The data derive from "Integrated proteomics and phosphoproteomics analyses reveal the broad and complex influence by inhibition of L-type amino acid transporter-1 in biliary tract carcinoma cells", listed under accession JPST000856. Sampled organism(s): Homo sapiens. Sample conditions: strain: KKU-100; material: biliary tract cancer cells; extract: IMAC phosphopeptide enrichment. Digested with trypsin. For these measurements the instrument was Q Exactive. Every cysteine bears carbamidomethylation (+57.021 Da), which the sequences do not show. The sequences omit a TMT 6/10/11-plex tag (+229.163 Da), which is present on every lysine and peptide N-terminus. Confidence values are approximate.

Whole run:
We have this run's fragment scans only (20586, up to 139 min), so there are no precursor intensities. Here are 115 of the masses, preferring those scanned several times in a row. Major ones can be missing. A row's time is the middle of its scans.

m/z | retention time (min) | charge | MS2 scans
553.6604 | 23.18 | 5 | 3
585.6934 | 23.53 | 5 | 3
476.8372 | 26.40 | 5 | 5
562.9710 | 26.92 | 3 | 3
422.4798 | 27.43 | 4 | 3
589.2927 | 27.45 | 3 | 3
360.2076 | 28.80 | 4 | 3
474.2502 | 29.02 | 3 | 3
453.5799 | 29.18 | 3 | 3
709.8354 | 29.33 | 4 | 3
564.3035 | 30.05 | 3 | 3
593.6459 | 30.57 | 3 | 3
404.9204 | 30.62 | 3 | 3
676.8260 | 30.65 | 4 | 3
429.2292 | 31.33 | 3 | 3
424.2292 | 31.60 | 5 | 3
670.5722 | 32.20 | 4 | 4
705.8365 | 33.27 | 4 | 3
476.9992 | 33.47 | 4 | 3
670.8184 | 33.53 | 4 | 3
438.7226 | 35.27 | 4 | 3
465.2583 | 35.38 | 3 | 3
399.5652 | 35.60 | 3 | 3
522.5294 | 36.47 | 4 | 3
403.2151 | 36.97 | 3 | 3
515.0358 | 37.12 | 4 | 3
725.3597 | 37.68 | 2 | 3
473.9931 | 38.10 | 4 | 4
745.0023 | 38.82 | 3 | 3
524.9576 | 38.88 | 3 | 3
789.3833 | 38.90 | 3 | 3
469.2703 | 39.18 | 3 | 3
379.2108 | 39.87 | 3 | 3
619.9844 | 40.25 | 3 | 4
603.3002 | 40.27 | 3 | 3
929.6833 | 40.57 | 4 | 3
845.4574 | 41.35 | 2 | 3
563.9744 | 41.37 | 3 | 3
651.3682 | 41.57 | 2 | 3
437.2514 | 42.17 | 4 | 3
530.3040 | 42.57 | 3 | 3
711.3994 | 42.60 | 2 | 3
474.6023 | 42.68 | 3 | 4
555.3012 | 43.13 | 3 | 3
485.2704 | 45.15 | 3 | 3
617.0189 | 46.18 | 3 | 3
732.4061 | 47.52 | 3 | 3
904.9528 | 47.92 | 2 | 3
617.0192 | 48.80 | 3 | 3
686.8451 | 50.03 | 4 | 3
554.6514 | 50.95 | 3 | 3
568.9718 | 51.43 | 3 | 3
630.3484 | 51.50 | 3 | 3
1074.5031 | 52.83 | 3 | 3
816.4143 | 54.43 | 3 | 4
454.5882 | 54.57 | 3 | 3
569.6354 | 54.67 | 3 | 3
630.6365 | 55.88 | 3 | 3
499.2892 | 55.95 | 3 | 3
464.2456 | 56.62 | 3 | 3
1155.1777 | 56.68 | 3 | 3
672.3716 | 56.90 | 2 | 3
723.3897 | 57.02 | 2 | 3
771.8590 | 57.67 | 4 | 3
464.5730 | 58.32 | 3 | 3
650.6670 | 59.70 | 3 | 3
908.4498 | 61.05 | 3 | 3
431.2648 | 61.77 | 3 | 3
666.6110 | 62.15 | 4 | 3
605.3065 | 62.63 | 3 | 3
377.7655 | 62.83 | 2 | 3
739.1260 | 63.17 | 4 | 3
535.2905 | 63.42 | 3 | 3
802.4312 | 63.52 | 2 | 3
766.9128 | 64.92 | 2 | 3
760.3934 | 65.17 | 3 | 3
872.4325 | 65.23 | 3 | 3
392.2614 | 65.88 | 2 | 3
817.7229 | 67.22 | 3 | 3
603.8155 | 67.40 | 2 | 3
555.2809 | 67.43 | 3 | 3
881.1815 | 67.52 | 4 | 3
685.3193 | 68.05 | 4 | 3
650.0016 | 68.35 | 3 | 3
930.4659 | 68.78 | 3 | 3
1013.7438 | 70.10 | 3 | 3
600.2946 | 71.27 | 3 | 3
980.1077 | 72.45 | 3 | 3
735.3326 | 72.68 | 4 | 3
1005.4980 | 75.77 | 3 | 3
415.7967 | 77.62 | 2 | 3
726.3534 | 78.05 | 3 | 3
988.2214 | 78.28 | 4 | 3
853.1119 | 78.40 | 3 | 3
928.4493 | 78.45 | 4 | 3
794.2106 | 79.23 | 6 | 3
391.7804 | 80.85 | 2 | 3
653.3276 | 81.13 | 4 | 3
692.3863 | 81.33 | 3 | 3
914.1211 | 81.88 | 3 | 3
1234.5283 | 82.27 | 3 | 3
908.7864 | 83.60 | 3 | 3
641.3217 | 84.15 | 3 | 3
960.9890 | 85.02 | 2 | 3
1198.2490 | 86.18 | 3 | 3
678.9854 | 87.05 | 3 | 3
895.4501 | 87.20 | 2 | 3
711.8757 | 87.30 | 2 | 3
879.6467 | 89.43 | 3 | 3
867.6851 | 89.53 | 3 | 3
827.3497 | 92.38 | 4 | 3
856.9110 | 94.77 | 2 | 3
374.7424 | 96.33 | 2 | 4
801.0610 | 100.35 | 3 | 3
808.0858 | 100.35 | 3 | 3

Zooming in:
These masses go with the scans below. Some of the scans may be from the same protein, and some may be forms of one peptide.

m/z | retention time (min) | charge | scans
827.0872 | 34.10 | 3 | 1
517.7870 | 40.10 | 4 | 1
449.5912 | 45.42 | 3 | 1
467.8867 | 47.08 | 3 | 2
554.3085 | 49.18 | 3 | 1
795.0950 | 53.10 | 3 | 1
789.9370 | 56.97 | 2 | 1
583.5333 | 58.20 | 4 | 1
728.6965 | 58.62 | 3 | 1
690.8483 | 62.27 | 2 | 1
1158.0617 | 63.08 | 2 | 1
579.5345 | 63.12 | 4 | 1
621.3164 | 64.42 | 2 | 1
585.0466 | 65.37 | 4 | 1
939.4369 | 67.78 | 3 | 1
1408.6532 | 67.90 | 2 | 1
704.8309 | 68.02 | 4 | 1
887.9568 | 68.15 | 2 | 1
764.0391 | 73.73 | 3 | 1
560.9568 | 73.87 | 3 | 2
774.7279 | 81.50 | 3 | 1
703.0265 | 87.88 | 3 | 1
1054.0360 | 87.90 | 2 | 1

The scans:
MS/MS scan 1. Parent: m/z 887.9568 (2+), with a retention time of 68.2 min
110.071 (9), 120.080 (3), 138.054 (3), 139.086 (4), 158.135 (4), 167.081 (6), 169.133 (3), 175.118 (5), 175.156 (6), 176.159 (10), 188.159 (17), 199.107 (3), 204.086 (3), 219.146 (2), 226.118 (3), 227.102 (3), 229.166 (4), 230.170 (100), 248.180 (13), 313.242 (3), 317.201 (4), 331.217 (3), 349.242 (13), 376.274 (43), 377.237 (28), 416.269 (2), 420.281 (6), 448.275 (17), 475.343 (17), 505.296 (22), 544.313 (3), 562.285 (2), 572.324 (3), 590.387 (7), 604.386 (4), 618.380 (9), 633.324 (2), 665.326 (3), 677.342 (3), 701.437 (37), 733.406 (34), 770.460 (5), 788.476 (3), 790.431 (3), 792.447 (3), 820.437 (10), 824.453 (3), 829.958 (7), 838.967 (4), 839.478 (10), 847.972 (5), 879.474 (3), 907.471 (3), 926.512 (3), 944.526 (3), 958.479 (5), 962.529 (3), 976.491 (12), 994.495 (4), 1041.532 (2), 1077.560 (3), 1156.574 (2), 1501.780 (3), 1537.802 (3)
Peak labels:
376.274	y1 +K
475.343	y2 +V
604.386	y3 +E
701.437	y4 +P
377.237	b1 +F
448.275	b2 +A
505.296	b3 +G
618.380	b4 +I
733.406	b5 +D
820.437	b6 +S
907.471	b7 +S
770.460	y5-H3PO4
944.526	y7-H3PO4
976.491	b8-H3PO4
349.242	a1
420.281	a2
590.387	a4
792.447	a6
879.474	a7
838.967	precursor-H3PO4²⁺
199.107	internal-PE-CO
227.102	internal-PE
120.080	F immonium
230.170	intact tag
Proposed peptides:
  FAGIDSSS[Phospho]PEVK - probable, 95%
Protein: Poly(rC)-binding protein 1 (PCBP1, Q15365)

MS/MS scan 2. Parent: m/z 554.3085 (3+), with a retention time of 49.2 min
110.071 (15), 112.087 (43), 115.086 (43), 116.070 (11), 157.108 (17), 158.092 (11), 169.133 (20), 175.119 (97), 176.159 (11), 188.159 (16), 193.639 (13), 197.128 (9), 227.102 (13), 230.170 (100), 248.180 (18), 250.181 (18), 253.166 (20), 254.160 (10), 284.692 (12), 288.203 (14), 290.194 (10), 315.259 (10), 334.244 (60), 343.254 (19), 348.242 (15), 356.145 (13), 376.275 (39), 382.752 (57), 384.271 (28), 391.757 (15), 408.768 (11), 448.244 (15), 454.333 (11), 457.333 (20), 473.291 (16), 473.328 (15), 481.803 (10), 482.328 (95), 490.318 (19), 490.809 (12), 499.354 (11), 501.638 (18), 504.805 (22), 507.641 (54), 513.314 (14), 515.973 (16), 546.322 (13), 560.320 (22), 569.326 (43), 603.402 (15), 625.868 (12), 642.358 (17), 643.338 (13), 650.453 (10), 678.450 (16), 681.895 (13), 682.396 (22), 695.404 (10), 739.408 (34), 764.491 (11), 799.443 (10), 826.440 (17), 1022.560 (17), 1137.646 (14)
Peak labels:
175.119	y1 +R
799.443	y6
343.254	b1 +L
499.354	b2 +R
250.181	b2²⁺
348.242	b4²⁺ +PV
157.108	y1-H2O
158.092	y1-NH3
482.328	b2-NH3
290.194	b3-NH3²⁺
678.450	b4-NH3
764.491	b5-H3PO4
382.752	b5-H3PO4²⁺
560.320	b8-H3PO4²⁺
315.259	a1
356.145	internal-PEE
112.087	R-NH3 immonium
230.170	intact tag
Proposed peptides:
  LRPVS[Phospho]PEEIRR - confident, 99%
Protein: Protein spire homolog 1 (SPIRE1, Q08AE8)

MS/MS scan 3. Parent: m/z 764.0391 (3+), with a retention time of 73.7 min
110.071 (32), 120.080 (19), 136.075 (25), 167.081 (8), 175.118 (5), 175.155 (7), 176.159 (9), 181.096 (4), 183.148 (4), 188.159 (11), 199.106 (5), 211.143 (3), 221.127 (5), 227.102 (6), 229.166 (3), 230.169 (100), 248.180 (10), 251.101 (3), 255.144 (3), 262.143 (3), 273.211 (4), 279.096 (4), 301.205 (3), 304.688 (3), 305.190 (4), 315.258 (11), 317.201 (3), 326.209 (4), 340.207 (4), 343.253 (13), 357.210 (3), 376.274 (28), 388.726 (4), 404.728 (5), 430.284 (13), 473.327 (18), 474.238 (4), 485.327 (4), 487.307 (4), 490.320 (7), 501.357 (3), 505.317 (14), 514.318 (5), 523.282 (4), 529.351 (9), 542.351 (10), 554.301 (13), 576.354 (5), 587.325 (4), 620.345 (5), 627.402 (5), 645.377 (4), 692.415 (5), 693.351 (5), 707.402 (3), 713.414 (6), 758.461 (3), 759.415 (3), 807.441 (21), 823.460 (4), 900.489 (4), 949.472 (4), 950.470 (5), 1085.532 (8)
Peak labels:
376.274	y1 +K
505.317	y2 +E
620.345	y3 +D
388.726	y4²⁺ +R
343.253	b1 +I
430.284	b2 +S
529.351	b3 +V
692.415	b4 +Y
807.441	b5 +D
1085.532	b7 +YD
487.307	y2-H2O
759.415	y4-NH3
554.301	y7-H3PO4²⁺
693.351	y9-H3PO4²⁺
315.258	a1
501.357	a3
120.080	F immonium
136.075	Y immonium
230.169	intact tag
Proposed peptides:
  ISVYDYDT[Phospho]FTRDEK - likely, 65%
  ISVYDYDTFT[Phospho]RDEK - unlikely, 35%
Protein: Myoferlin (MYOF, Q9NZM1)

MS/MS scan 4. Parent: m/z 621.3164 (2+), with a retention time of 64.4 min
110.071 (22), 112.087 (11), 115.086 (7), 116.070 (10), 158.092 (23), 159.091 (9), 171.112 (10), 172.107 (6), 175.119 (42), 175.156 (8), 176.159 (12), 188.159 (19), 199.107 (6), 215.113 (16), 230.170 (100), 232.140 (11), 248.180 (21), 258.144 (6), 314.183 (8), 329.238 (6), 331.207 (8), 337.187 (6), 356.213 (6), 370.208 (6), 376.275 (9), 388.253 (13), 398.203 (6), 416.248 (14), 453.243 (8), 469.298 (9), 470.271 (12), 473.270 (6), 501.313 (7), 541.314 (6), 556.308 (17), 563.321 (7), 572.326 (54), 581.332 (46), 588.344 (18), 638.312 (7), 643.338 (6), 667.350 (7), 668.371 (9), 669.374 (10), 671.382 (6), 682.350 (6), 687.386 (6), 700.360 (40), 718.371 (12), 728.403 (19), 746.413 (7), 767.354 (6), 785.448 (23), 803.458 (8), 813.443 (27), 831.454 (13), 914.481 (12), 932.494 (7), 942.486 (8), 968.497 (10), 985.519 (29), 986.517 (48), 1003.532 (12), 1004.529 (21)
Peak labels:
175.119	y1 +R
232.140	y2 +G
331.207	y3 +V
501.313	y5 +GL
588.344	y6 +S
416.248	b1 +W
473.270	b2 +G
158.092	y1-NH3
215.113	y2-NH3
314.183	y3-NH3
671.382	y7-H3PO4
728.403	y8-H3PO4
556.308	b3-H3PO4
643.338	b4-H3PO4
700.360	b5-H3PO4
813.443	b6-H3PO4
388.253	a1
572.326	precursor-H3PO4²⁺
258.144	internal-SGL
112.087	R-NH3 immonium
159.091	W immonium
230.170	intact tag
Proposed peptides:
  WGT[Phospho]SGLVGR - confident, 98%
Protein: Myoferlin (MYOF, Q9NZM1)

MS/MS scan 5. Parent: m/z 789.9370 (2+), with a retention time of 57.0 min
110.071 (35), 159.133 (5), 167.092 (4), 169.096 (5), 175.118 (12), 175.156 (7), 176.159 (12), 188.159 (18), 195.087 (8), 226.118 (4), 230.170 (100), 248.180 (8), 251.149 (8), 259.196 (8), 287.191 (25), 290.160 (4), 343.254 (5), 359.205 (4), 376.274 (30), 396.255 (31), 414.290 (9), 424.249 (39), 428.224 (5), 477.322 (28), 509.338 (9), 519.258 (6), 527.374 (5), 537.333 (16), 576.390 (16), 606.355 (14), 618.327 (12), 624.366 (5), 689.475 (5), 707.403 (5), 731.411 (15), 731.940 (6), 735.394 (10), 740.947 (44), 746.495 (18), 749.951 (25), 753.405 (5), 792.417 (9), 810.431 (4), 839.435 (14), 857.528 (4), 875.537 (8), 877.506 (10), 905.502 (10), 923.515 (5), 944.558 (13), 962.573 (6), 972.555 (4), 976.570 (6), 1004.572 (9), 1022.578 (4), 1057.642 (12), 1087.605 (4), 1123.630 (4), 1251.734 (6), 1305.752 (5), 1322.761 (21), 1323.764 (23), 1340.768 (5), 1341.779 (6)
Peak labels:
376.274	y1 +K
477.322	y2 +T
576.390	y3 +V
689.475	y4 +L
746.495	y5 +G
875.537	y6 +E
287.191	b1 +G
424.249	b2 +H
537.333	b3 +L
857.528	y6-H2O
944.558	y7-H3PO4
1057.642	y8-H3PO4
606.355	b4-H3PO4
735.394	b5-H3PO4
792.417	b6-H3PO4
905.502	b7-H3PO4
1004.572	b8-H3PO4
259.196	a1
396.255	a2
509.338	a3
740.947	precursor-H3PO4²⁺
251.149	internal-HL
110.071	H immonium
230.170	intact tag
Proposed peptides:
  GHLS[Phospho]EGLVTK - confident, 99%
Protein: Mitogen-activated protein kinase 6 (MAPK6, Q16659)

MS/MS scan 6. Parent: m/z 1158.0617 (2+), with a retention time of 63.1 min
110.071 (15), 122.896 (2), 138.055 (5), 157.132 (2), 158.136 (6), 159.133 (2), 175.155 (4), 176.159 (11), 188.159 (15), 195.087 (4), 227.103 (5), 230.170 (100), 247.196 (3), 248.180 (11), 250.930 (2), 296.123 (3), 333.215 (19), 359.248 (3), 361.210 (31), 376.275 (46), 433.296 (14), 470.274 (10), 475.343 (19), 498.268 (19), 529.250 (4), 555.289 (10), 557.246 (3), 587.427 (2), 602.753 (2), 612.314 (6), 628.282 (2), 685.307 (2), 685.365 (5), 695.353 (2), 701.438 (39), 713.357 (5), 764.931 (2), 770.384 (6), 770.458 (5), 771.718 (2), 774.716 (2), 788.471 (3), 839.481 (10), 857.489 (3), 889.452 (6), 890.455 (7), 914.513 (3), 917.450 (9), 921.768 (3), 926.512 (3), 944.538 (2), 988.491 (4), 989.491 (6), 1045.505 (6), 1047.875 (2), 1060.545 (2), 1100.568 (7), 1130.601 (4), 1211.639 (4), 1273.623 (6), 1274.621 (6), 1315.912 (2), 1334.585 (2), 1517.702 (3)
Compared with scan 1, this peptide measures about 540.21 Da heavier. The peaks in common include scan 1's y1, y2 and y4. Moved by the same mass: that scan's b1 to 917.450 (b7 here), b2 to 988.491 (b8 here), b3 to 1045.505 (b9 here), b5 to 1273.623 (b11 here).
Peak labels:
376.275	y1 +K
475.343	y2 +V
701.438	y4 +PE
361.210	b1 +M
498.268	b2 +H
555.289	b3 +G
612.314	b4 +G
713.357	b5 +T
770.384	b6 +G
917.450	b7 +F
988.491	b8 +A
1045.505	b9 +G
1273.623	b11 +ID
359.248	y1-NH3
770.458	y5-H3PO4
857.489	y6-H3PO4
695.353	b5-H2O
333.215	a1
470.274	a2
685.365	a5
889.452	a7
195.087	internal-HG
227.103	internal-PE
110.071	H immonium
230.170	intact tag
1274.621	b11 13C
Proposed peptides:
  MHGGTGFAGIDSSS[Phospho]PEVK - possible, 55%
  MHGGTGFAGIDSS[Phospho]SPEVK - unlikely, 30%
  MHGGTGFAGIDS[Phospho]SSPEVK - unlikely, 15%
Protein: Poly(rC)-binding protein 1 (PCBP1, Q15365)

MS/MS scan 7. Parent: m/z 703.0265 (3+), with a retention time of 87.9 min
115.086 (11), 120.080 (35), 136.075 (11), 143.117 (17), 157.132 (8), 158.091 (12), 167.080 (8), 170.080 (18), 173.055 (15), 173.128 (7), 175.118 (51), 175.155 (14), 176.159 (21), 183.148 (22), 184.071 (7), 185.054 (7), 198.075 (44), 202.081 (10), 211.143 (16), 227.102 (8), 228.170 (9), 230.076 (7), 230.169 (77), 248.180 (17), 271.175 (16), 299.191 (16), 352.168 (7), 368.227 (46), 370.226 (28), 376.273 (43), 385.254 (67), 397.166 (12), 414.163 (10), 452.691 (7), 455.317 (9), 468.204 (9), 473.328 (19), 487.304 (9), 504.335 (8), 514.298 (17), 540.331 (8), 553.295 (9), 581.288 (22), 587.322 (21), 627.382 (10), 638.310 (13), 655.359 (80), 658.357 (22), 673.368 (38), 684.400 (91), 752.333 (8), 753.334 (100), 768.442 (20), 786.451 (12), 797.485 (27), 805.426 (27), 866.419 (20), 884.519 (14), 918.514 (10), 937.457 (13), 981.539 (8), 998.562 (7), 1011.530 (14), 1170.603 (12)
Peak labels:
175.118	y1 +R
385.254	y3 +PL
514.298	y4 +E
627.382	y5 +L
684.400	y6 +G
797.485	y7 +L
884.519	y8 +S
998.562	y9 +N
1170.603	y11 +GD
397.166	b1 +S[Phospho]
468.204	b2 +A
581.288	b3 +L
638.310	b4 +G
753.334	b5 +D
866.419	b6 +L
937.457	b7 +A
158.091	y1-NH3
271.175	y2-NH3
368.227	y3-NH3
981.539	y9-NH3
370.226	b2-H3PO4
540.331	b4-H3PO4
655.359	b5-H3PO4
768.442	b6-H3PO4
1011.530	b9-H3PO4
553.295	a3
173.055	internal-GD
183.148	internal-PL-CO
184.071	internal-NS-H2O
202.081	internal-NS
211.143	internal-PL
227.102	internal-EP
230.076	internal-DN
230.169	intact tag
Proposed peptides:
  S[Phospho]ALGDLAGDNSLGLEPLR - confident, 99%
Protein: E3 ubiquitin-protein ligase RNF130 (RNF130, Q86XS8)

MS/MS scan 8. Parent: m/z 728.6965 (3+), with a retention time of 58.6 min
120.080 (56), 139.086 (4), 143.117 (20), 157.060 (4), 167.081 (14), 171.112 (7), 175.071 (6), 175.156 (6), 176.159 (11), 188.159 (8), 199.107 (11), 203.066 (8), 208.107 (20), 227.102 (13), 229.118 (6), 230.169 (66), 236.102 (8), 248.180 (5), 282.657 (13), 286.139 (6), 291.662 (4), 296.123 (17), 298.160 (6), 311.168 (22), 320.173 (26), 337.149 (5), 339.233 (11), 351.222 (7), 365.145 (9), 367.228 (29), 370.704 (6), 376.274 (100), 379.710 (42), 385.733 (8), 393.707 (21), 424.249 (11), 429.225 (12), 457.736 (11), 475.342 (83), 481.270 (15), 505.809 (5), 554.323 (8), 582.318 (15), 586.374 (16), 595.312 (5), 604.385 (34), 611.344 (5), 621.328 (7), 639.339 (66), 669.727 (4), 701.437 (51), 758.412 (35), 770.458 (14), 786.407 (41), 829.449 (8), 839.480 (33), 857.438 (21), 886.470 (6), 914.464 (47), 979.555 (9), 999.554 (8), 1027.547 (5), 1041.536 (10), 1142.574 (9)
Compared with scan 1, the neutral mass is about 409.17 Da heavier. Recurring here: that scan's y1, y2, y3 and y4. Shifted by that mass: that scan's b1 to 786.407 (b6 here), b2 to 857.438 (b7 here), b3 to 914.464 (b8 here), b4 to 1027.547 (b9 here), b5 to 1142.574 (b10 here).
Peak labels:
376.274	y1 +K
475.342	y2 +V
604.385	y3 +E
701.437	y4 +P
351.222	y4²⁺
367.228	b1 +H
424.249	b2 +G
481.270	b3 +G
582.318	b4 +T
291.662	b4²⁺
639.339	b5 +G
320.173	b5²⁺
786.407	b6 +F
393.707	b6²⁺
857.438	b7 +A
429.225	b7²⁺
914.464	b8 +G
457.736	b8²⁺
1027.547	b9 +I
1142.574	b10 +D
586.374	y3-H2O
770.458	y5-H3PO4
385.733	y5-H3PO4²⁺
282.657	b4-H2O²⁺
621.328	b5-H2O
311.168	b5-H2O²⁺
339.233	a1
554.323	a4
611.344	a5
758.412	a6
829.449	a7
886.470	a8
999.554	a9
143.117	internal-GI-CO
157.060	internal-SS-H2O
171.112	internal-GI
175.071	internal-SS
199.107	internal-PE-CO
203.066	internal-DS
227.102	internal-PE
229.118	internal-ID
286.139	internal-GID
120.080	F immonium
230.169	intact tag
Proposed peptides:
  HGGTGFAGIDSSS[Phospho]PEVK - probable, 95%
Protein: Poly(rC)-binding protein 1 (PCBP1, Q15365)

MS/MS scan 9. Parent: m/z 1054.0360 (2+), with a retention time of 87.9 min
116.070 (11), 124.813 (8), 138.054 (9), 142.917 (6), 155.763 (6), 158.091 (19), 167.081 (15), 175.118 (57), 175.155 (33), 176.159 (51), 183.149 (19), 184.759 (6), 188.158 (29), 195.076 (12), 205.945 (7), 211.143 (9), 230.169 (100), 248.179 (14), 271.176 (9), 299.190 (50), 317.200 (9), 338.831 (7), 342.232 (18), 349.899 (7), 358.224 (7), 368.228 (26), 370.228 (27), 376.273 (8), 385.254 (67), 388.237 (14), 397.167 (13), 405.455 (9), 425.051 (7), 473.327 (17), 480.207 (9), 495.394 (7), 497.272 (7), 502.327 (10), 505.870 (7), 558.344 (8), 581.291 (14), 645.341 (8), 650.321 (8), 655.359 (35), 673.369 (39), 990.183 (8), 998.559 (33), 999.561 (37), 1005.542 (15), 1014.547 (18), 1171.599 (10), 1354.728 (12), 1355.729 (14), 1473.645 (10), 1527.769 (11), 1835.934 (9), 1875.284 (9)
Same neutral mass as scan 7, at another charge and at about the same time. The peaks in common include scan 7's b1, b3, y1, y3 and y9.
Peak labels:
175.118	y1 +R
385.254	y3 +PL
998.559	y9
1354.728	y13
397.167	b1 +S[Phospho]
581.291	b3 +AL
158.091	y1-NH3
271.176	y2-NH3
368.228	y3-NH3
497.272	y4-NH3
370.228	b2-H3PO4
655.359	b5-H3PO4
230.169	intact tag
999.561	y9 13C
1355.729	y13 13C
Proposed peptides:
  S[Phospho]ALGDLAGDNSLGLEPLR - probable, 90%
Protein: E3 ubiquitin-protein ligase RNF130 (RNF130, Q86XS8)

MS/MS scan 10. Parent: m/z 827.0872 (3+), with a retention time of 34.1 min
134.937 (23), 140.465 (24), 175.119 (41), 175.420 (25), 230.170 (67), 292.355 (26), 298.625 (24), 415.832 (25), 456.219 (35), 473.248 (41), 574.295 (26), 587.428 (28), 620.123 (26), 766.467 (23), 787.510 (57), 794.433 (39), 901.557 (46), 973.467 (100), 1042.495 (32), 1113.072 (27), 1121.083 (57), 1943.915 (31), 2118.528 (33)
Peak labels:
175.119	y1 +R
473.248	y4 +PNS
574.295	y5 +T
973.467	y9
587.428	b1 +K
787.510	b3 +AE
901.557	b4 +N
456.219	y4-NH3
1042.495	y10-H3PO4
230.170	intact tag
Proposed peptides:
  KAENPSPRS[Phospho]PSSQTPNSR selected as M+1 - likely, 65%
  KAENPS[Phospho]PRSPSSQTPNSR selected as M+1 - unlikely, 20%
Protein: Denticleless protein homolog (DTL, Q9NZJ0)

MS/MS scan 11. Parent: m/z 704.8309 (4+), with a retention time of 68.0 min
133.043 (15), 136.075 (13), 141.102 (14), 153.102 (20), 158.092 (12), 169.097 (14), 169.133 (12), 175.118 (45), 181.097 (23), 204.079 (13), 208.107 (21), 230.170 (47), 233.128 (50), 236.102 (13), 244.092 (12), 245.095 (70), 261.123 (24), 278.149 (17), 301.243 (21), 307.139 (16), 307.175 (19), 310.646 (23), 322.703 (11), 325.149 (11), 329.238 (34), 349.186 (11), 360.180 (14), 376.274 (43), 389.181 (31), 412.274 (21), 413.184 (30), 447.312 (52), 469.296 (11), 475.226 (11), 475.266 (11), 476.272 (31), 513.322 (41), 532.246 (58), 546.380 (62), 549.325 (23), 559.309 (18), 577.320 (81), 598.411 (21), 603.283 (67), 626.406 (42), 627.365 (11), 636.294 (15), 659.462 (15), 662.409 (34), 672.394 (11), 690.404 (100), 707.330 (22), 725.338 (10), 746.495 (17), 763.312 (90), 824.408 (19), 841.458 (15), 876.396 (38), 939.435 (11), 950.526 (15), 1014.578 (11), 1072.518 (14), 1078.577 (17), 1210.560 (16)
Peak labels:
175.118	y1 +R
475.226	y4 +GQD
532.246	y5 +G
603.283	y6 +A
763.312	y7 +C
876.396	y8 +I
1072.518	y10 +PV
329.238	b1 +V
476.272	b2 +M[Oxidation]
577.320	b3 +T
690.404	b4 +I
950.526	b6 +PY
1078.577	b7 +Q
158.092	y1-NH3
412.274	b2-CH4SO
513.322	b3-CH4SO
559.309	b3-H2O
626.406	b4-CH4SO
672.394	b4-H2O
1014.578	b7-CH4SO
301.243	a1
549.325	a3
662.409	a4
939.435	precursor³⁺
141.102	internal-PA-CO
169.097	internal-PA
233.128	internal-PY-CO
244.092	internal-QD
245.095	internal-PM[Oxidation]
261.123	internal-PY
389.181	internal-PYQ
413.184	internal-PM[Oxidation]PA
133.043	C(cam) immonium
136.075	Y immonium
230.170	intact tag
Proposed peptides:
  VM[Oxidation]TIPYQPM[Oxidation]PASS[Phospho]PVICAGGQDR - likely, 75%
  VM[Oxidation]TIPYQPM[Oxidation]PAS[Phospho]SPVICAGGQDR - unlikely, 20%
Protein: Poly(rC)-binding protein 1 (PCBP1, Q15365)

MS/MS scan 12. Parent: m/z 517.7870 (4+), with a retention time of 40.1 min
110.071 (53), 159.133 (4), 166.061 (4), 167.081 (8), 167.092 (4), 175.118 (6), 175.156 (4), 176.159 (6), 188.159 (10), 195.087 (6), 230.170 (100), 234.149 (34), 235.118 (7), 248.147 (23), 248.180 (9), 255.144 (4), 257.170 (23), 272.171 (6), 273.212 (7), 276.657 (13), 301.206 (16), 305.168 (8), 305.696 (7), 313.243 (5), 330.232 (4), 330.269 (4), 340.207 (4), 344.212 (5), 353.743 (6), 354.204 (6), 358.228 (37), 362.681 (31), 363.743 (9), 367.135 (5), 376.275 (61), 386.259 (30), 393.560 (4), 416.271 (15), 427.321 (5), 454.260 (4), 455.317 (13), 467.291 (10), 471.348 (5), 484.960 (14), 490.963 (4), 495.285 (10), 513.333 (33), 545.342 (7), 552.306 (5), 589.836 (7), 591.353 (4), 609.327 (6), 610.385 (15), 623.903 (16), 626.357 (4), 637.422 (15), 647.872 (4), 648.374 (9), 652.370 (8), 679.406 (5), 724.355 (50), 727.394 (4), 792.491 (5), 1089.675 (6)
Peak labels:
376.275	y1 +K
513.333	y2 +H
257.170	y2²⁺
610.385	y3 +P
305.696	y3²⁺
301.206	b1 +A
358.228	b2 +G
495.285	b3 +H
248.147	b3²⁺
552.306	b4 +G
276.657	b4²⁺
609.327	b5 +G
305.168	b5²⁺
724.355	b6 +D
362.681	b6²⁺
589.836	b8²⁺ +PK
393.560	b8³⁺
679.406	y4-H3PO4
340.207	y4-H3PO4²⁺
792.491	y5-H3PO4
623.903	y7-H3PO4²⁺
273.212	a1
330.232	a2
467.291	a3
167.092	internal-GH-CO
195.087	internal-GH
235.118	internal-PH
367.135	internal-HGGD
427.321	internal-PK-CO
455.317	internal-PK
471.348	internal-KL
110.071	H immonium
230.170	intact tag
Proposed peptides:
  AGHGGDPKLS[Phospho]PHK - confident, 99%
Protein: Immortalization up-regulated protein (IMUP, Q9GZP8)

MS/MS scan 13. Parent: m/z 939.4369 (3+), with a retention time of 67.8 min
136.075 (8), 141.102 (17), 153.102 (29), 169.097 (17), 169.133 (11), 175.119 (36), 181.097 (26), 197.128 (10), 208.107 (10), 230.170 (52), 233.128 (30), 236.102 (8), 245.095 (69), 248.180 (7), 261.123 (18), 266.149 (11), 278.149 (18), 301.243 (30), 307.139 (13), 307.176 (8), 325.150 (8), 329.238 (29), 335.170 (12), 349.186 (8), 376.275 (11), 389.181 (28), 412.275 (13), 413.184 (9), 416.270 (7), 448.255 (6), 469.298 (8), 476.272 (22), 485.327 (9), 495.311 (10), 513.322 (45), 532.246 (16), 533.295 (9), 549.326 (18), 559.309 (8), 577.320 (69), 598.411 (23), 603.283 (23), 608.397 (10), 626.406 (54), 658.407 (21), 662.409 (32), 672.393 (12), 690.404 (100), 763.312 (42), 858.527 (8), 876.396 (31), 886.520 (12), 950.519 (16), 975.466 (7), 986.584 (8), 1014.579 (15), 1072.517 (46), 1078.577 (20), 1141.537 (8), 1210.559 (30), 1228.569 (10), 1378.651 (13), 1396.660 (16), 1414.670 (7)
Peak labels:
175.119	y1 +R
532.246	y5
603.283	y6 +A
763.312	y7 +C
876.396	y8 +I
975.466	y9 +V
1072.517	y10 +P
329.238	b1 +V
476.272	b2 +M[Oxidation]
577.320	b3 +T
690.404	b4 +I
950.519	b6 +PY
1078.577	b7 +Q
1141.537	y11-H3PO4
1228.569	y12-H3PO4
1396.660	y14-H3PO4
412.275	b2-CH4SO
513.322	b3-CH4SO
559.309	b3-H2O
626.406	b4-CH4SO
672.393	b4-H2O
886.520	b6-CH4SO
1014.579	b7-CH4SO
301.243	a1
549.326	a3
662.409	a4
141.102	internal-PA-CO
169.097	internal-PA
169.133	internal-PV-CO
197.128	internal-PV
233.128	internal-PY-CO
245.095	internal-PM[Oxidation]
261.123	internal-PY
389.181	internal-PYQ
413.184	internal-PM[Oxidation]PA
136.075	Y immonium
230.170	intact tag
Proposed peptides:
  VM[Oxidation]TIPYQPM[Oxidation]PASS[Phospho]PVICAGGQDR - probable, 90%
  VM[Oxidation]TIPYQPM[Oxidation]PAS[Phospho]SPVICAGGQDR - unlikely, 5%
Protein: Poly(rC)-binding protein 1 (PCBP1, Q15365)

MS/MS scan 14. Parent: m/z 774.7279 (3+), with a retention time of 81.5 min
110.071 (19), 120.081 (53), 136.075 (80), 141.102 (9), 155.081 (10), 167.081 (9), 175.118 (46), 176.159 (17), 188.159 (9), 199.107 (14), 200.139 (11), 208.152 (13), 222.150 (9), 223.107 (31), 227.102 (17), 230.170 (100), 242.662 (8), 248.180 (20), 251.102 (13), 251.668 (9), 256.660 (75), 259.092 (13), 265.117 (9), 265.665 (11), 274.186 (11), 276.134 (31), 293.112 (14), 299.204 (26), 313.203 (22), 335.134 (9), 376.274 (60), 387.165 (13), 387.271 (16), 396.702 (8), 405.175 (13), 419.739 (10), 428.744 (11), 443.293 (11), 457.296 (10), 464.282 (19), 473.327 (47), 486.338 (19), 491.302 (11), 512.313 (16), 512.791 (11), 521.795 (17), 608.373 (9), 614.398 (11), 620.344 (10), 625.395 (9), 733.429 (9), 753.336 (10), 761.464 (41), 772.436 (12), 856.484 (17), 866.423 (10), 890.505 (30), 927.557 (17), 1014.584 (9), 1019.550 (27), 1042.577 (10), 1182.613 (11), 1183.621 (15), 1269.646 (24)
Peak labels:
175.118	y1 +R
274.186	y2 +V
387.271	y3 +L
486.338	y4 +V
614.398	y5 +Q
761.464	y6 +F
890.505	y7 +E
1019.550	y8 +E
1182.613	y9 +Y
1269.646	y10 +S
443.293	b2 +RG
222.150	b2²⁺
512.313	b3-H3PO4
256.660	b3-H3PO4²⁺
625.395	b4-H3PO4
313.203	b4-H3PO4²⁺
396.702	b5-H2O²⁺
856.484	b7-H3PO4
428.744	b7-H3PO4²⁺
1042.577	b9-H3PO4
521.795	b9-H3PO4²⁺
223.107	internal-SY-CO
251.102	internal-SY
259.092	internal-EE
265.117	internal-YE-CO
276.134	internal-FQ
293.112	internal-YE
387.165	internal-EFQ-H2O
405.175	internal-EFQ
120.081	F immonium
136.075	Y immonium
230.170	intact tag
1183.621	y9 13C
Proposed peptides:
  RGS[Phospho]ISSGVSYEEFQVLVR - confident, 98%
Protein: Polycystin-2 (PKD2, Q13563)

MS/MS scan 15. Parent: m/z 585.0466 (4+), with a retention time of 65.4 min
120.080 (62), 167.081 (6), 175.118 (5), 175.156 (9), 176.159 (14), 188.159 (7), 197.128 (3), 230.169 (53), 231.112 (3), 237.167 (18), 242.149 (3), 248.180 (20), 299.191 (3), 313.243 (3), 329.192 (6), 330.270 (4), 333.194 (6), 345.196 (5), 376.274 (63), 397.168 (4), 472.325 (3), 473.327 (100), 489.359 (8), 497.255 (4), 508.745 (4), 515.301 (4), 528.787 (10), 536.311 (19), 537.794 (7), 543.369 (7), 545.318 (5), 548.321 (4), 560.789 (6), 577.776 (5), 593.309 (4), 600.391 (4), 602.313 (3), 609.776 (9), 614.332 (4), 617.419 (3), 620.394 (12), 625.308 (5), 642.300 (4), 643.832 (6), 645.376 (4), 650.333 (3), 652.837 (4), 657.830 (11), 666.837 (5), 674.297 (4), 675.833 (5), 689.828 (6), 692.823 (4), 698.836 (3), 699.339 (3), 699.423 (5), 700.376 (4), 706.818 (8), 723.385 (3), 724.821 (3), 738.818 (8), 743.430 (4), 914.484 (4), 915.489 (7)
Peak labels:
376.274	y1 +K
473.327	y2 +P
237.167	y2²⁺
620.394	y3 +F
397.168	b1 +S[Phospho]
508.745	b4²⁺ +M[Oxidation]DK
609.776	b6²⁺ +SD
674.297	b7²⁺ +E
738.818	b8²⁺ +E
560.789	b6-H3PO4²⁺
625.308	b7-H3PO4²⁺
689.828	b8-H3PO4²⁺
242.149	internal-LQ
120.080	F immonium
230.169	intact tag
Proposed peptides:
  S[Phospho]M[Oxidation]DKSDEELQFPK - probable, 95%
Protein: Protein spire homolog 1 (SPIRE1, Q08AE8)

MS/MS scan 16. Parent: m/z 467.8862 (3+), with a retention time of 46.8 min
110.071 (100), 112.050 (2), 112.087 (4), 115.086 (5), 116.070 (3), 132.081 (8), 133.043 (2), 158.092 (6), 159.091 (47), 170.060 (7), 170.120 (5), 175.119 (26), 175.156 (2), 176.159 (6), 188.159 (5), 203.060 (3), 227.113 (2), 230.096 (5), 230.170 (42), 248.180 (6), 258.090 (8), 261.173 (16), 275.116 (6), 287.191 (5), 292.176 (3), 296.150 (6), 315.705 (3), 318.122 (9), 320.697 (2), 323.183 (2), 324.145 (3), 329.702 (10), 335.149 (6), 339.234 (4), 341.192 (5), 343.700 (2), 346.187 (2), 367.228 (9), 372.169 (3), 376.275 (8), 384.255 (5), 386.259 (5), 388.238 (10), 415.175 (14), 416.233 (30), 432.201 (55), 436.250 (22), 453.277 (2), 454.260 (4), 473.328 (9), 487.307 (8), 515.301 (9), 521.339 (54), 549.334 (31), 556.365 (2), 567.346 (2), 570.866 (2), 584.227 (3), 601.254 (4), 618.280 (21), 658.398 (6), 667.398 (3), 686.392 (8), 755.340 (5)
Peak labels:
175.119	y1 +R
335.149	y2 +C
432.201	y3 +P
618.280	y4 +W
755.340	y5 +H
367.228	b1 +H
158.092	y1-NH3
318.122	y2-NH3
415.175	y3-NH3
601.254	y4-NH3
436.250	b2-H3PO4
549.334	b3-H3PO4
686.392	b4-H3PO4
343.700	b4-H3PO4²⁺
339.234	a1
230.096	internal-PC-CO
258.090	internal-PC
296.150	internal-HW-CO
324.145	internal-HW
110.071	H immonium
112.087	R-NH3 immonium
133.043	C(cam) immonium
159.091	W immonium
230.170	intact tag
Proposed peptides:
  HS[Phospho]IHWPCR - confident, 99%
Protein: X-ray repair cross-complementing protein 5 (XRCC5, P13010)

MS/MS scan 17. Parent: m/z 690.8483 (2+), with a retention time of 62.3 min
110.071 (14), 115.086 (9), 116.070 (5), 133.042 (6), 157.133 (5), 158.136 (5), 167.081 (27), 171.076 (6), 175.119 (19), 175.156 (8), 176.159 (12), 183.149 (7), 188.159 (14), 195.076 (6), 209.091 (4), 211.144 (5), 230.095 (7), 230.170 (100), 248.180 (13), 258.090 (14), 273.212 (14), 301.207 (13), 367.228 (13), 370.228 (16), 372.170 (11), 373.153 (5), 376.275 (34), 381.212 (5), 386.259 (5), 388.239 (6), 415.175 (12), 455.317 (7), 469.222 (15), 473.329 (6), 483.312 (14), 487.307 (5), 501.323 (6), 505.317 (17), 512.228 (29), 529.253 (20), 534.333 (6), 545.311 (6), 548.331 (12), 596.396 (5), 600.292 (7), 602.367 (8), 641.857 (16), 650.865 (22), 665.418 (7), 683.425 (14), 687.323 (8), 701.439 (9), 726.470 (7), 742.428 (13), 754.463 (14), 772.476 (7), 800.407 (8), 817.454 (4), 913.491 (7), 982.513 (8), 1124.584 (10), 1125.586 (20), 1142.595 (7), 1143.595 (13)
Peak labels:
175.119	y1 +R
529.253	y4 +PPC
600.292	y5 +A
687.323	y6 +S
800.407	y7 +L
913.491	y8 +L
301.207	b1 +A
415.175	y3-NH3
512.228	y4-NH3
982.513	y9-H3PO4
370.228	b2-H3PO4
483.312	b3-H3PO4
596.396	b4-H3PO4
683.425	b5-H3PO4
754.463	b6-H3PO4
273.212	a1
641.857	precursor-H3PO4²⁺
133.042	C(cam) immonium
230.170	intact tag
Proposed peptides:
  AS[Phospho]LLSAPPCR - confident, 99%
Protein: Myoferlin (MYOF, Q9NZM1)

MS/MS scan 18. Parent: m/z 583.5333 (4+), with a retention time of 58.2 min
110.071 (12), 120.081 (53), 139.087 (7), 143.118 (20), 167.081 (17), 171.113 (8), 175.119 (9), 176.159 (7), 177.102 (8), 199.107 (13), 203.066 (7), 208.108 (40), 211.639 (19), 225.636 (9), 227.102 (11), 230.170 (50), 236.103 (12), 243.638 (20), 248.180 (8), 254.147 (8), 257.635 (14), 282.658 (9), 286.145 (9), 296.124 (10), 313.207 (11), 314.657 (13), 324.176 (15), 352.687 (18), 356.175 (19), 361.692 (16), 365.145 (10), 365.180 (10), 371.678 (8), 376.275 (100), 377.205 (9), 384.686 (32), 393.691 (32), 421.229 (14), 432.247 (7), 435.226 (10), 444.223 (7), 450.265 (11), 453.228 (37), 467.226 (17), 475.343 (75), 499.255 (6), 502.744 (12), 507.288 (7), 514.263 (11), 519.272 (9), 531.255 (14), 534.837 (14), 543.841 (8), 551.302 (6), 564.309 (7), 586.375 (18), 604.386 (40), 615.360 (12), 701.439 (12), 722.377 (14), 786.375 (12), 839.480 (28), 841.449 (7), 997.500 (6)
Compared with scan 8, this peptide measures about 147.04 Da heavier. Shared peaks include that scan's y1, y2, y3 and y4. Shifted by that mass, divided by the ion's charge: that scan's b1 to 514.263 (b2 here), b4²⁺ to 365.180 (b5²⁺ here), b5 to 786.375 (b6 here), b5²⁺ to 393.691 (b6²⁺ here), b6²⁺ to 467.226 (b7²⁺ here).
Peak labels:
376.275	y1 +K
475.343	y2 +V
604.386	y3 +E
701.439	y4 +P
377.205	b1 +M[Oxidation]
514.263	b2 +H
257.635	b2²⁺
286.145	b3²⁺ +G
314.657	b4²⁺ +G
365.180	b5²⁺ +T
786.375	b6 +G
393.691	b6²⁺
467.226	b7²⁺ +F
502.744	b8²⁺ +A
531.255	b9²⁺ +G
586.375	y3-H2O
450.265	b2-CH4SO
507.288	b3-CH4SO
564.309	b4-CH4SO
356.175	b5-H2O²⁺
722.377	b6-CH4SO
384.686	b6-H2O²⁺
997.500	b9-CH4SO
143.118	internal-GI-CO
171.113	internal-GI
199.107	internal-PE-CO
203.066	internal-DS
227.102	internal-PE
110.071	H immonium
120.081	F immonium
230.170	intact tag
Proposed peptides:
  M[Oxidation]HGGTGFAGIDSSS[Phospho]PEVK - possible, 60%
  M[Oxidation]HGGTGFAGIDS[Phospho]SSPEVK - unlikely, 20%
  M[Oxidation]HGGTGFAGIDSS[Phospho]SPEVK - unlikely, 15%
Protein: Poly(rC)-binding protein 1 (PCBP1, Q15365)

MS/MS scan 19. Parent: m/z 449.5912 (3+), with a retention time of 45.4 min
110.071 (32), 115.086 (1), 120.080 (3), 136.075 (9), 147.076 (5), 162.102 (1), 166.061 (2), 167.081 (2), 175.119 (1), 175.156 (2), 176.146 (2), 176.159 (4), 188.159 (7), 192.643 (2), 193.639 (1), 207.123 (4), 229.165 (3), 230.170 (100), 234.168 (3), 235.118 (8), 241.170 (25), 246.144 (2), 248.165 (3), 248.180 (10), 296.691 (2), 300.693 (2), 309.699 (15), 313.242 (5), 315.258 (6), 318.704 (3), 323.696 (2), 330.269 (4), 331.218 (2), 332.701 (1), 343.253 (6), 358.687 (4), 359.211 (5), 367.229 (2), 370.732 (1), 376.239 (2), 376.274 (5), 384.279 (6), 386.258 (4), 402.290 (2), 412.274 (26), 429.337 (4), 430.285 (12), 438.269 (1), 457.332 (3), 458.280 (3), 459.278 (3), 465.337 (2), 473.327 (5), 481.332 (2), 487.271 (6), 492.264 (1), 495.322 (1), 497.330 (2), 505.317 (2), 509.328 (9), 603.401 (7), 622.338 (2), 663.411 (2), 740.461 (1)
Peak labels:
147.076	y1 +Q
246.144	y2 +V
603.401	y3 +K
740.461	y4 +H
370.732	y4²⁺
343.253	b1 +L
412.274	b2-H3PO4
509.328	b3-H3PO4
323.696	b4-H3PO4²⁺
315.258	a1
110.071	H immonium
230.170	intact tag
Proposed peptides:
  LS[Phospho]PHKVQ - confident, 99%
Protein: Immortalization up-regulated protein (IMUP, Q9GZP8)

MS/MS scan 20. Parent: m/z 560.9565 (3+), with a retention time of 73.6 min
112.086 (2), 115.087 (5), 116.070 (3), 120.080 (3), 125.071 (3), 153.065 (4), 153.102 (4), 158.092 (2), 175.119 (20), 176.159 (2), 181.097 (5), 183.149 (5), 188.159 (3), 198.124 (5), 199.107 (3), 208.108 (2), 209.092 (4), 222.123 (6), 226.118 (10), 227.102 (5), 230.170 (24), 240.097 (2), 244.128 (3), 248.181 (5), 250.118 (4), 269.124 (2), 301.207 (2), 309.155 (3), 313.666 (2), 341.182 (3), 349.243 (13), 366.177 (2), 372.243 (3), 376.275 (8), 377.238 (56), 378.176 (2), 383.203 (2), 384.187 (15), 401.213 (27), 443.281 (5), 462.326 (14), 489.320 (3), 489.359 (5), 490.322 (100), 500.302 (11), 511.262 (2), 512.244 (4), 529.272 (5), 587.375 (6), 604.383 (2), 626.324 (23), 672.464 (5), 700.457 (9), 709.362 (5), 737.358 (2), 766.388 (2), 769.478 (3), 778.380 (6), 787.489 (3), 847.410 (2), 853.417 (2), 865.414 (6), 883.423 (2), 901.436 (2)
Peak labels:
175.119	y1 +R
401.213	y3 +PE
529.272	y4 +Q
626.324	y5 +P
313.666	y5²⁺
377.238	b1 +F
490.322	b2 +L
587.375	b3 +P
700.457	b4 +I
787.489	b5 +S
158.092	y1-NH3
383.203	y3-H2O
384.187	y3-NH3
511.262	y4-H2O
512.244	y4-NH3
709.362	y6-H3PO4
883.423	y8-H3PO4
769.478	b5-H2O
349.243	a1
462.326	a2
672.464	a4
198.124	internal-PQ-CO
199.107	internal-PE-CO
209.092	internal-PE-H2O
226.118	internal-PQ
227.102	internal-PE
112.086	R-NH3 immonium
120.080	F immonium
230.170	intact tag
Proposed peptides:
  FLPISST[Phospho]PQPER - probable, 90%
  FLPISS[Phospho]TPQPER - unlikely, 5%
Protein: Protein spire homolog 1 (SPIRE1, Q08AE8)

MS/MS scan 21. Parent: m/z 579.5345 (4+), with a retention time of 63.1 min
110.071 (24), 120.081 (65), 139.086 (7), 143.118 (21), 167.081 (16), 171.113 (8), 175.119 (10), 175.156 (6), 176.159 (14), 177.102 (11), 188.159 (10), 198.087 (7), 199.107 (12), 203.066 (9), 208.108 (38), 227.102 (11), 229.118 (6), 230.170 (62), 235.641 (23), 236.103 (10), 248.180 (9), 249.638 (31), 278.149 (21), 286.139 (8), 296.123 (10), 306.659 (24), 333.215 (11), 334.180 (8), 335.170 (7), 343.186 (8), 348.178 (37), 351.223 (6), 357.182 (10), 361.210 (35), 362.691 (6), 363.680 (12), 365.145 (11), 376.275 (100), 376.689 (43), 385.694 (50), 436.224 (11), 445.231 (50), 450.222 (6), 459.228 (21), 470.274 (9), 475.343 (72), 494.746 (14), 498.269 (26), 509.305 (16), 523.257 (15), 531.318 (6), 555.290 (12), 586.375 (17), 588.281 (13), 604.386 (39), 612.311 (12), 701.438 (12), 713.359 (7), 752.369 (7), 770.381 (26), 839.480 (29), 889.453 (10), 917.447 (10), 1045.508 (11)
Relative to scan 8, the neutral mass is about 131.04 Da heavier. Recurring here: that scan's y1, y2, y3, y4 and y4²⁺. Shifted by that mass, divided by the ion's charge: that scan's b1 to 498.269 (b2 here), b2 to 555.290 (b3 here), b3 to 612.311 (b4 here), b4 to 713.359 (b5 here), b4²⁺ to 357.182 (b5²⁺ here).
Peak labels:
376.275	y1 +K
475.343	y2 +V
604.386	y3 +E
701.438	y4 +P
351.223	y4²⁺
361.210	b1 +M
498.269	b2 +H
249.638	b2²⁺
555.290	b3 +G
278.149	b3²⁺
612.311	b4 +G
306.659	b4²⁺
713.359	b5 +T
357.182	b5²⁺
770.381	b6 +G
385.694	b6²⁺
917.447	b7 +F
459.228	b7²⁺
494.746	b8²⁺ +A
1045.508	b9 +G
523.257	b9²⁺
586.375	y3-H2O
348.178	b5-H2O²⁺
752.369	b6-H2O
376.689	b6-H2O²⁺
450.222	b7-H2O²⁺
333.215	a1
470.274	a2
889.453	a7
143.118	internal-GI-CO
171.113	internal-GI
199.107	internal-PE-CO
203.066	internal-DS
227.102	internal-PE
229.118	internal-ID
286.139	internal-GID
110.071	H immonium
120.081	F immonium
230.170	intact tag
Proposed peptides:
  MHGGTGFAGIDSSS[Phospho]PEVK - possible, 60%
  MHGGTGFAGIDS[Phospho]SSPEVK - unlikely, 25%
  MHGGTGFAGIDSS[Phospho]SPEVK - unlikely, 15%
Protein: Poly(rC)-binding protein 1 (PCBP1, Q15365)

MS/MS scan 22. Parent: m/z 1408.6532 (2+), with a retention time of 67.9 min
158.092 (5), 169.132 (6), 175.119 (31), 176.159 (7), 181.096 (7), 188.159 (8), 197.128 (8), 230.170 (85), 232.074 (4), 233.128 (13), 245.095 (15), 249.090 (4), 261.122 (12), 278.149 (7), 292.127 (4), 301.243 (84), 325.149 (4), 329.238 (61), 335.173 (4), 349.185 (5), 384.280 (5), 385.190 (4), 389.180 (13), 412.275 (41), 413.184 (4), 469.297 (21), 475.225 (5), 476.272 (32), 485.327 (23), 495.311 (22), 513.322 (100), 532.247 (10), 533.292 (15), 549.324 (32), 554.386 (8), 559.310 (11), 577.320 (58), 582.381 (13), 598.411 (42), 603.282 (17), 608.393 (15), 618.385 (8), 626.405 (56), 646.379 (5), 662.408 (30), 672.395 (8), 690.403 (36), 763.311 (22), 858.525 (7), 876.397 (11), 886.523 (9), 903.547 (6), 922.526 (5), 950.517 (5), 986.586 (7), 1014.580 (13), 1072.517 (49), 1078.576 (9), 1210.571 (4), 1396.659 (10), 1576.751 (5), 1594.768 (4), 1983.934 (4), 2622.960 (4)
The same neutral mass as scan 13, at another charge and at about the same time. Shared peaks include that scan's b6, b7, y1, y5, y6, y7, y8 and y10.
Peak labels:
175.119	y1 +R
475.225	y4 +GQD
532.247	y5 +G
603.282	y6 +A
763.311	y7 +C
876.397	y8 +I
1072.517	y10 +PV
329.238	b1 +V
476.272	b2 +M[Oxidation]
577.320	b3 +T
690.403	b4 +I
950.517	b6 +PY
1078.576	b7 +Q
158.092	y1-NH3
1396.659	y14-H3PO4
412.275	b2-CH4SO
513.322	b3-CH4SO
559.310	b3-H2O
626.405	b4-CH4SO
672.395	b4-H2O
886.523	b6-CH4SO
1014.580	b7-CH4SO
301.243	a1
549.324	a3
662.408	a4
922.526	a6
169.132	internal-PV-CO
197.128	internal-PV
232.074	internal-CA
233.128	internal-PY-CO
245.095	internal-PM[Oxidation]
249.090	internal-M[Oxidation]T
261.122	internal-PY
292.127	internal-YQ
389.180	internal-PYQ
413.184	internal-PM[Oxidation]PA
230.170	intact tag
Proposed peptides:
  VM[Oxidation]TIPYQPM[Oxidation]PASS[Phospho]PVICAGGQDR - probable, 85%
  VM[Oxidation]TIPYQPM[Oxidation]PAS[Phospho]SPVICAGGQDR - unlikely, 10%
Protein: Poly(rC)-binding protein 1 (PCBP1, Q15365)

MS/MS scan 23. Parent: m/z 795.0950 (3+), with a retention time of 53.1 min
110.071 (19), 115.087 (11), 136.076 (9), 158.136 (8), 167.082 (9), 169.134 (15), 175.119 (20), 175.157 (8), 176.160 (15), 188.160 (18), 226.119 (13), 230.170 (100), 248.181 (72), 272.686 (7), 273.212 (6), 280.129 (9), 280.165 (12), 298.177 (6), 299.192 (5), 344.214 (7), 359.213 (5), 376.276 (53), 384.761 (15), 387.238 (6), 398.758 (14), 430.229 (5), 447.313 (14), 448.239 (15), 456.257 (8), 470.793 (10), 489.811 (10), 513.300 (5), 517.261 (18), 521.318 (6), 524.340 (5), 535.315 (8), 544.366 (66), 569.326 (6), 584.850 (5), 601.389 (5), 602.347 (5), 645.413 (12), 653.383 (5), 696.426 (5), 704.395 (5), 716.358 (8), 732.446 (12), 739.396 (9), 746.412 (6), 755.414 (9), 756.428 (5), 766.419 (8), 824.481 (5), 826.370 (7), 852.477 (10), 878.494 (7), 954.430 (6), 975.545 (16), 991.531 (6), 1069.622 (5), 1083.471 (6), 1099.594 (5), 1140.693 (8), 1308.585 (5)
Peak labels:
376.276	y1 +K
447.313	y2 +A
544.366	y3 +P
272.686	y3²⁺
645.413	y4 +T
732.446	y5 +S
359.213	b1 +E
602.347	b3 +SR
756.428	b5 +PG
1069.622	b8 +LVT
535.315	b8²⁺
584.850	b9²⁺ +V
739.396	b5-NH3
852.477	b6-NH3
230.170	intact tag
Proposed peptides:
  ESRPGLVTVTS[Phospho]SQSTPAK - unlikely, 35%
  ESRPGLVTVTSS[Phospho]QSTPAK - unlikely, 35%
  ESRPGLVTVT[Phospho]SSQSTPAK - unlikely, 25%
Protein: Denticleless protein homolog (DTL, Q9NZJ0)

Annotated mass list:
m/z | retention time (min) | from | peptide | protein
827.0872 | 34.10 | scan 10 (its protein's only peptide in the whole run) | KAENPSPRS[Phospho]PSSQTPNSR selected as M+1 (site uncertain) | DTL (rests on one peptide)
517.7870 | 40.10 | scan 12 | AGHGGDPKLS[Phospho]PHK | IMUP
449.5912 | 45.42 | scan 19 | LS[Phospho]PHKVQ | IMUP
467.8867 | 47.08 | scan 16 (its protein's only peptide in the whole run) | HS[Phospho]IHWPCR | XRCC5 (rests on one peptide)
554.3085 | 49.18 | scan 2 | LRPVS[Phospho]PEEIRR | SPIRE1
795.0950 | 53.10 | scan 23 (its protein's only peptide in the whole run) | ESRPGLVTVTS[Phospho]SQSTPAK (site uncertain) | DTL (rests on one peptide)
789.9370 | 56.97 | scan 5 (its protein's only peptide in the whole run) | GHLS[Phospho]EGLVTK | MAPK6 (rests on one peptide)
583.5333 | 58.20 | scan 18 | M[Oxidation]HGGTGFAGIDSSS[Phospho]PEVK (site uncertain) | PCBP1
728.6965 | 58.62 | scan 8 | HGGTGFAGIDSSS[Phospho]PEVK | PCBP1
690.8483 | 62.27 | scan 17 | AS[Phospho]LLSAPPCR | MYOF
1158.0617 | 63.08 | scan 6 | MHGGTGFAGIDSSS[Phospho]PEVK (site uncertain) | PCBP1
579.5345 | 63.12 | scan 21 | MHGGTGFAGIDSSS[Phospho]PEVK (site uncertain) | PCBP1
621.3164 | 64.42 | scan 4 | WGT[Phospho]SGLVGR | MYOF
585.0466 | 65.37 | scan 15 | S[Phospho]M[Oxidation]DKSDEELQFPK | SPIRE1
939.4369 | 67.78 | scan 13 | VM[Oxidation]TIPYQPM[Oxidation]PASS[Phospho]PVICAGGQDR (site uncertain) | PCBP1
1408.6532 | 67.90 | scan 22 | VM[Oxidation]TIPYQPM[Oxidation]PASS[Phospho]PVICAGGQDR (site uncertain) | PCBP1
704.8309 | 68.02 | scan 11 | VM[Oxidation]TIPYQPM[Oxidation]PASS[Phospho]PVICAGGQDR (site uncertain) | PCBP1
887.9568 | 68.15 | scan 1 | FAGIDSSS[Phospho]PEVK | PCBP1
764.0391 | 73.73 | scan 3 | ISVYDYDT[Phospho]FTRDEK (site uncertain) | MYOF
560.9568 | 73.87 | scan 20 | FLPISST[Phospho]PQPER (site uncertain) | SPIRE1
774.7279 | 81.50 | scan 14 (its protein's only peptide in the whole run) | RGS[Phospho]ISSGVSYEEFQVLVR | PKD2 (rests on one peptide)
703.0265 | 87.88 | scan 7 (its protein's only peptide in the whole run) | S[Phospho]ALGDLAGDNSLGLEPLR | RNF130 (rests on one peptide)
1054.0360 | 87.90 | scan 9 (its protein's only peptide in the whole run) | S[Phospho]ALGDLAGDNSLGLEPLR | RNF130 (rests on one peptide)

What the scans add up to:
- Scans 1, 6, 8, 11, 13, 18, 21 and 22: 4 peptides of Poly(rC)-binding protein 1 (PCBP1, Q15365). These scans cover residues 178-200 and 251-268 of its 356 residues.
- Scans 2, 15 and 20: 3 peptides of Protein spire homolog 1 (SPIRE1, Q08AE8). These scans cover residues 383-393, 503-514 and 678-690 of its 756 residues.
- Scans 3, 4 and 17: 3 peptides of Myoferlin (MYOF, Q9NZM1). These scans cover residues 874-882, 1417-1426 and 1620-1633 of its 2061 residues.
- Scans 10 and 23: 2 peptides of Denticleless protein homolog (DTL, Q9NZJ0). These scans cover residues 415-432 and 671-688 of its 730 residues.
- Scans 12 and 19: 2 peptides of Immortalization up-regulated protein (IMUP, Q9GZP8). These scans cover residues 20-34 of its 106 residues.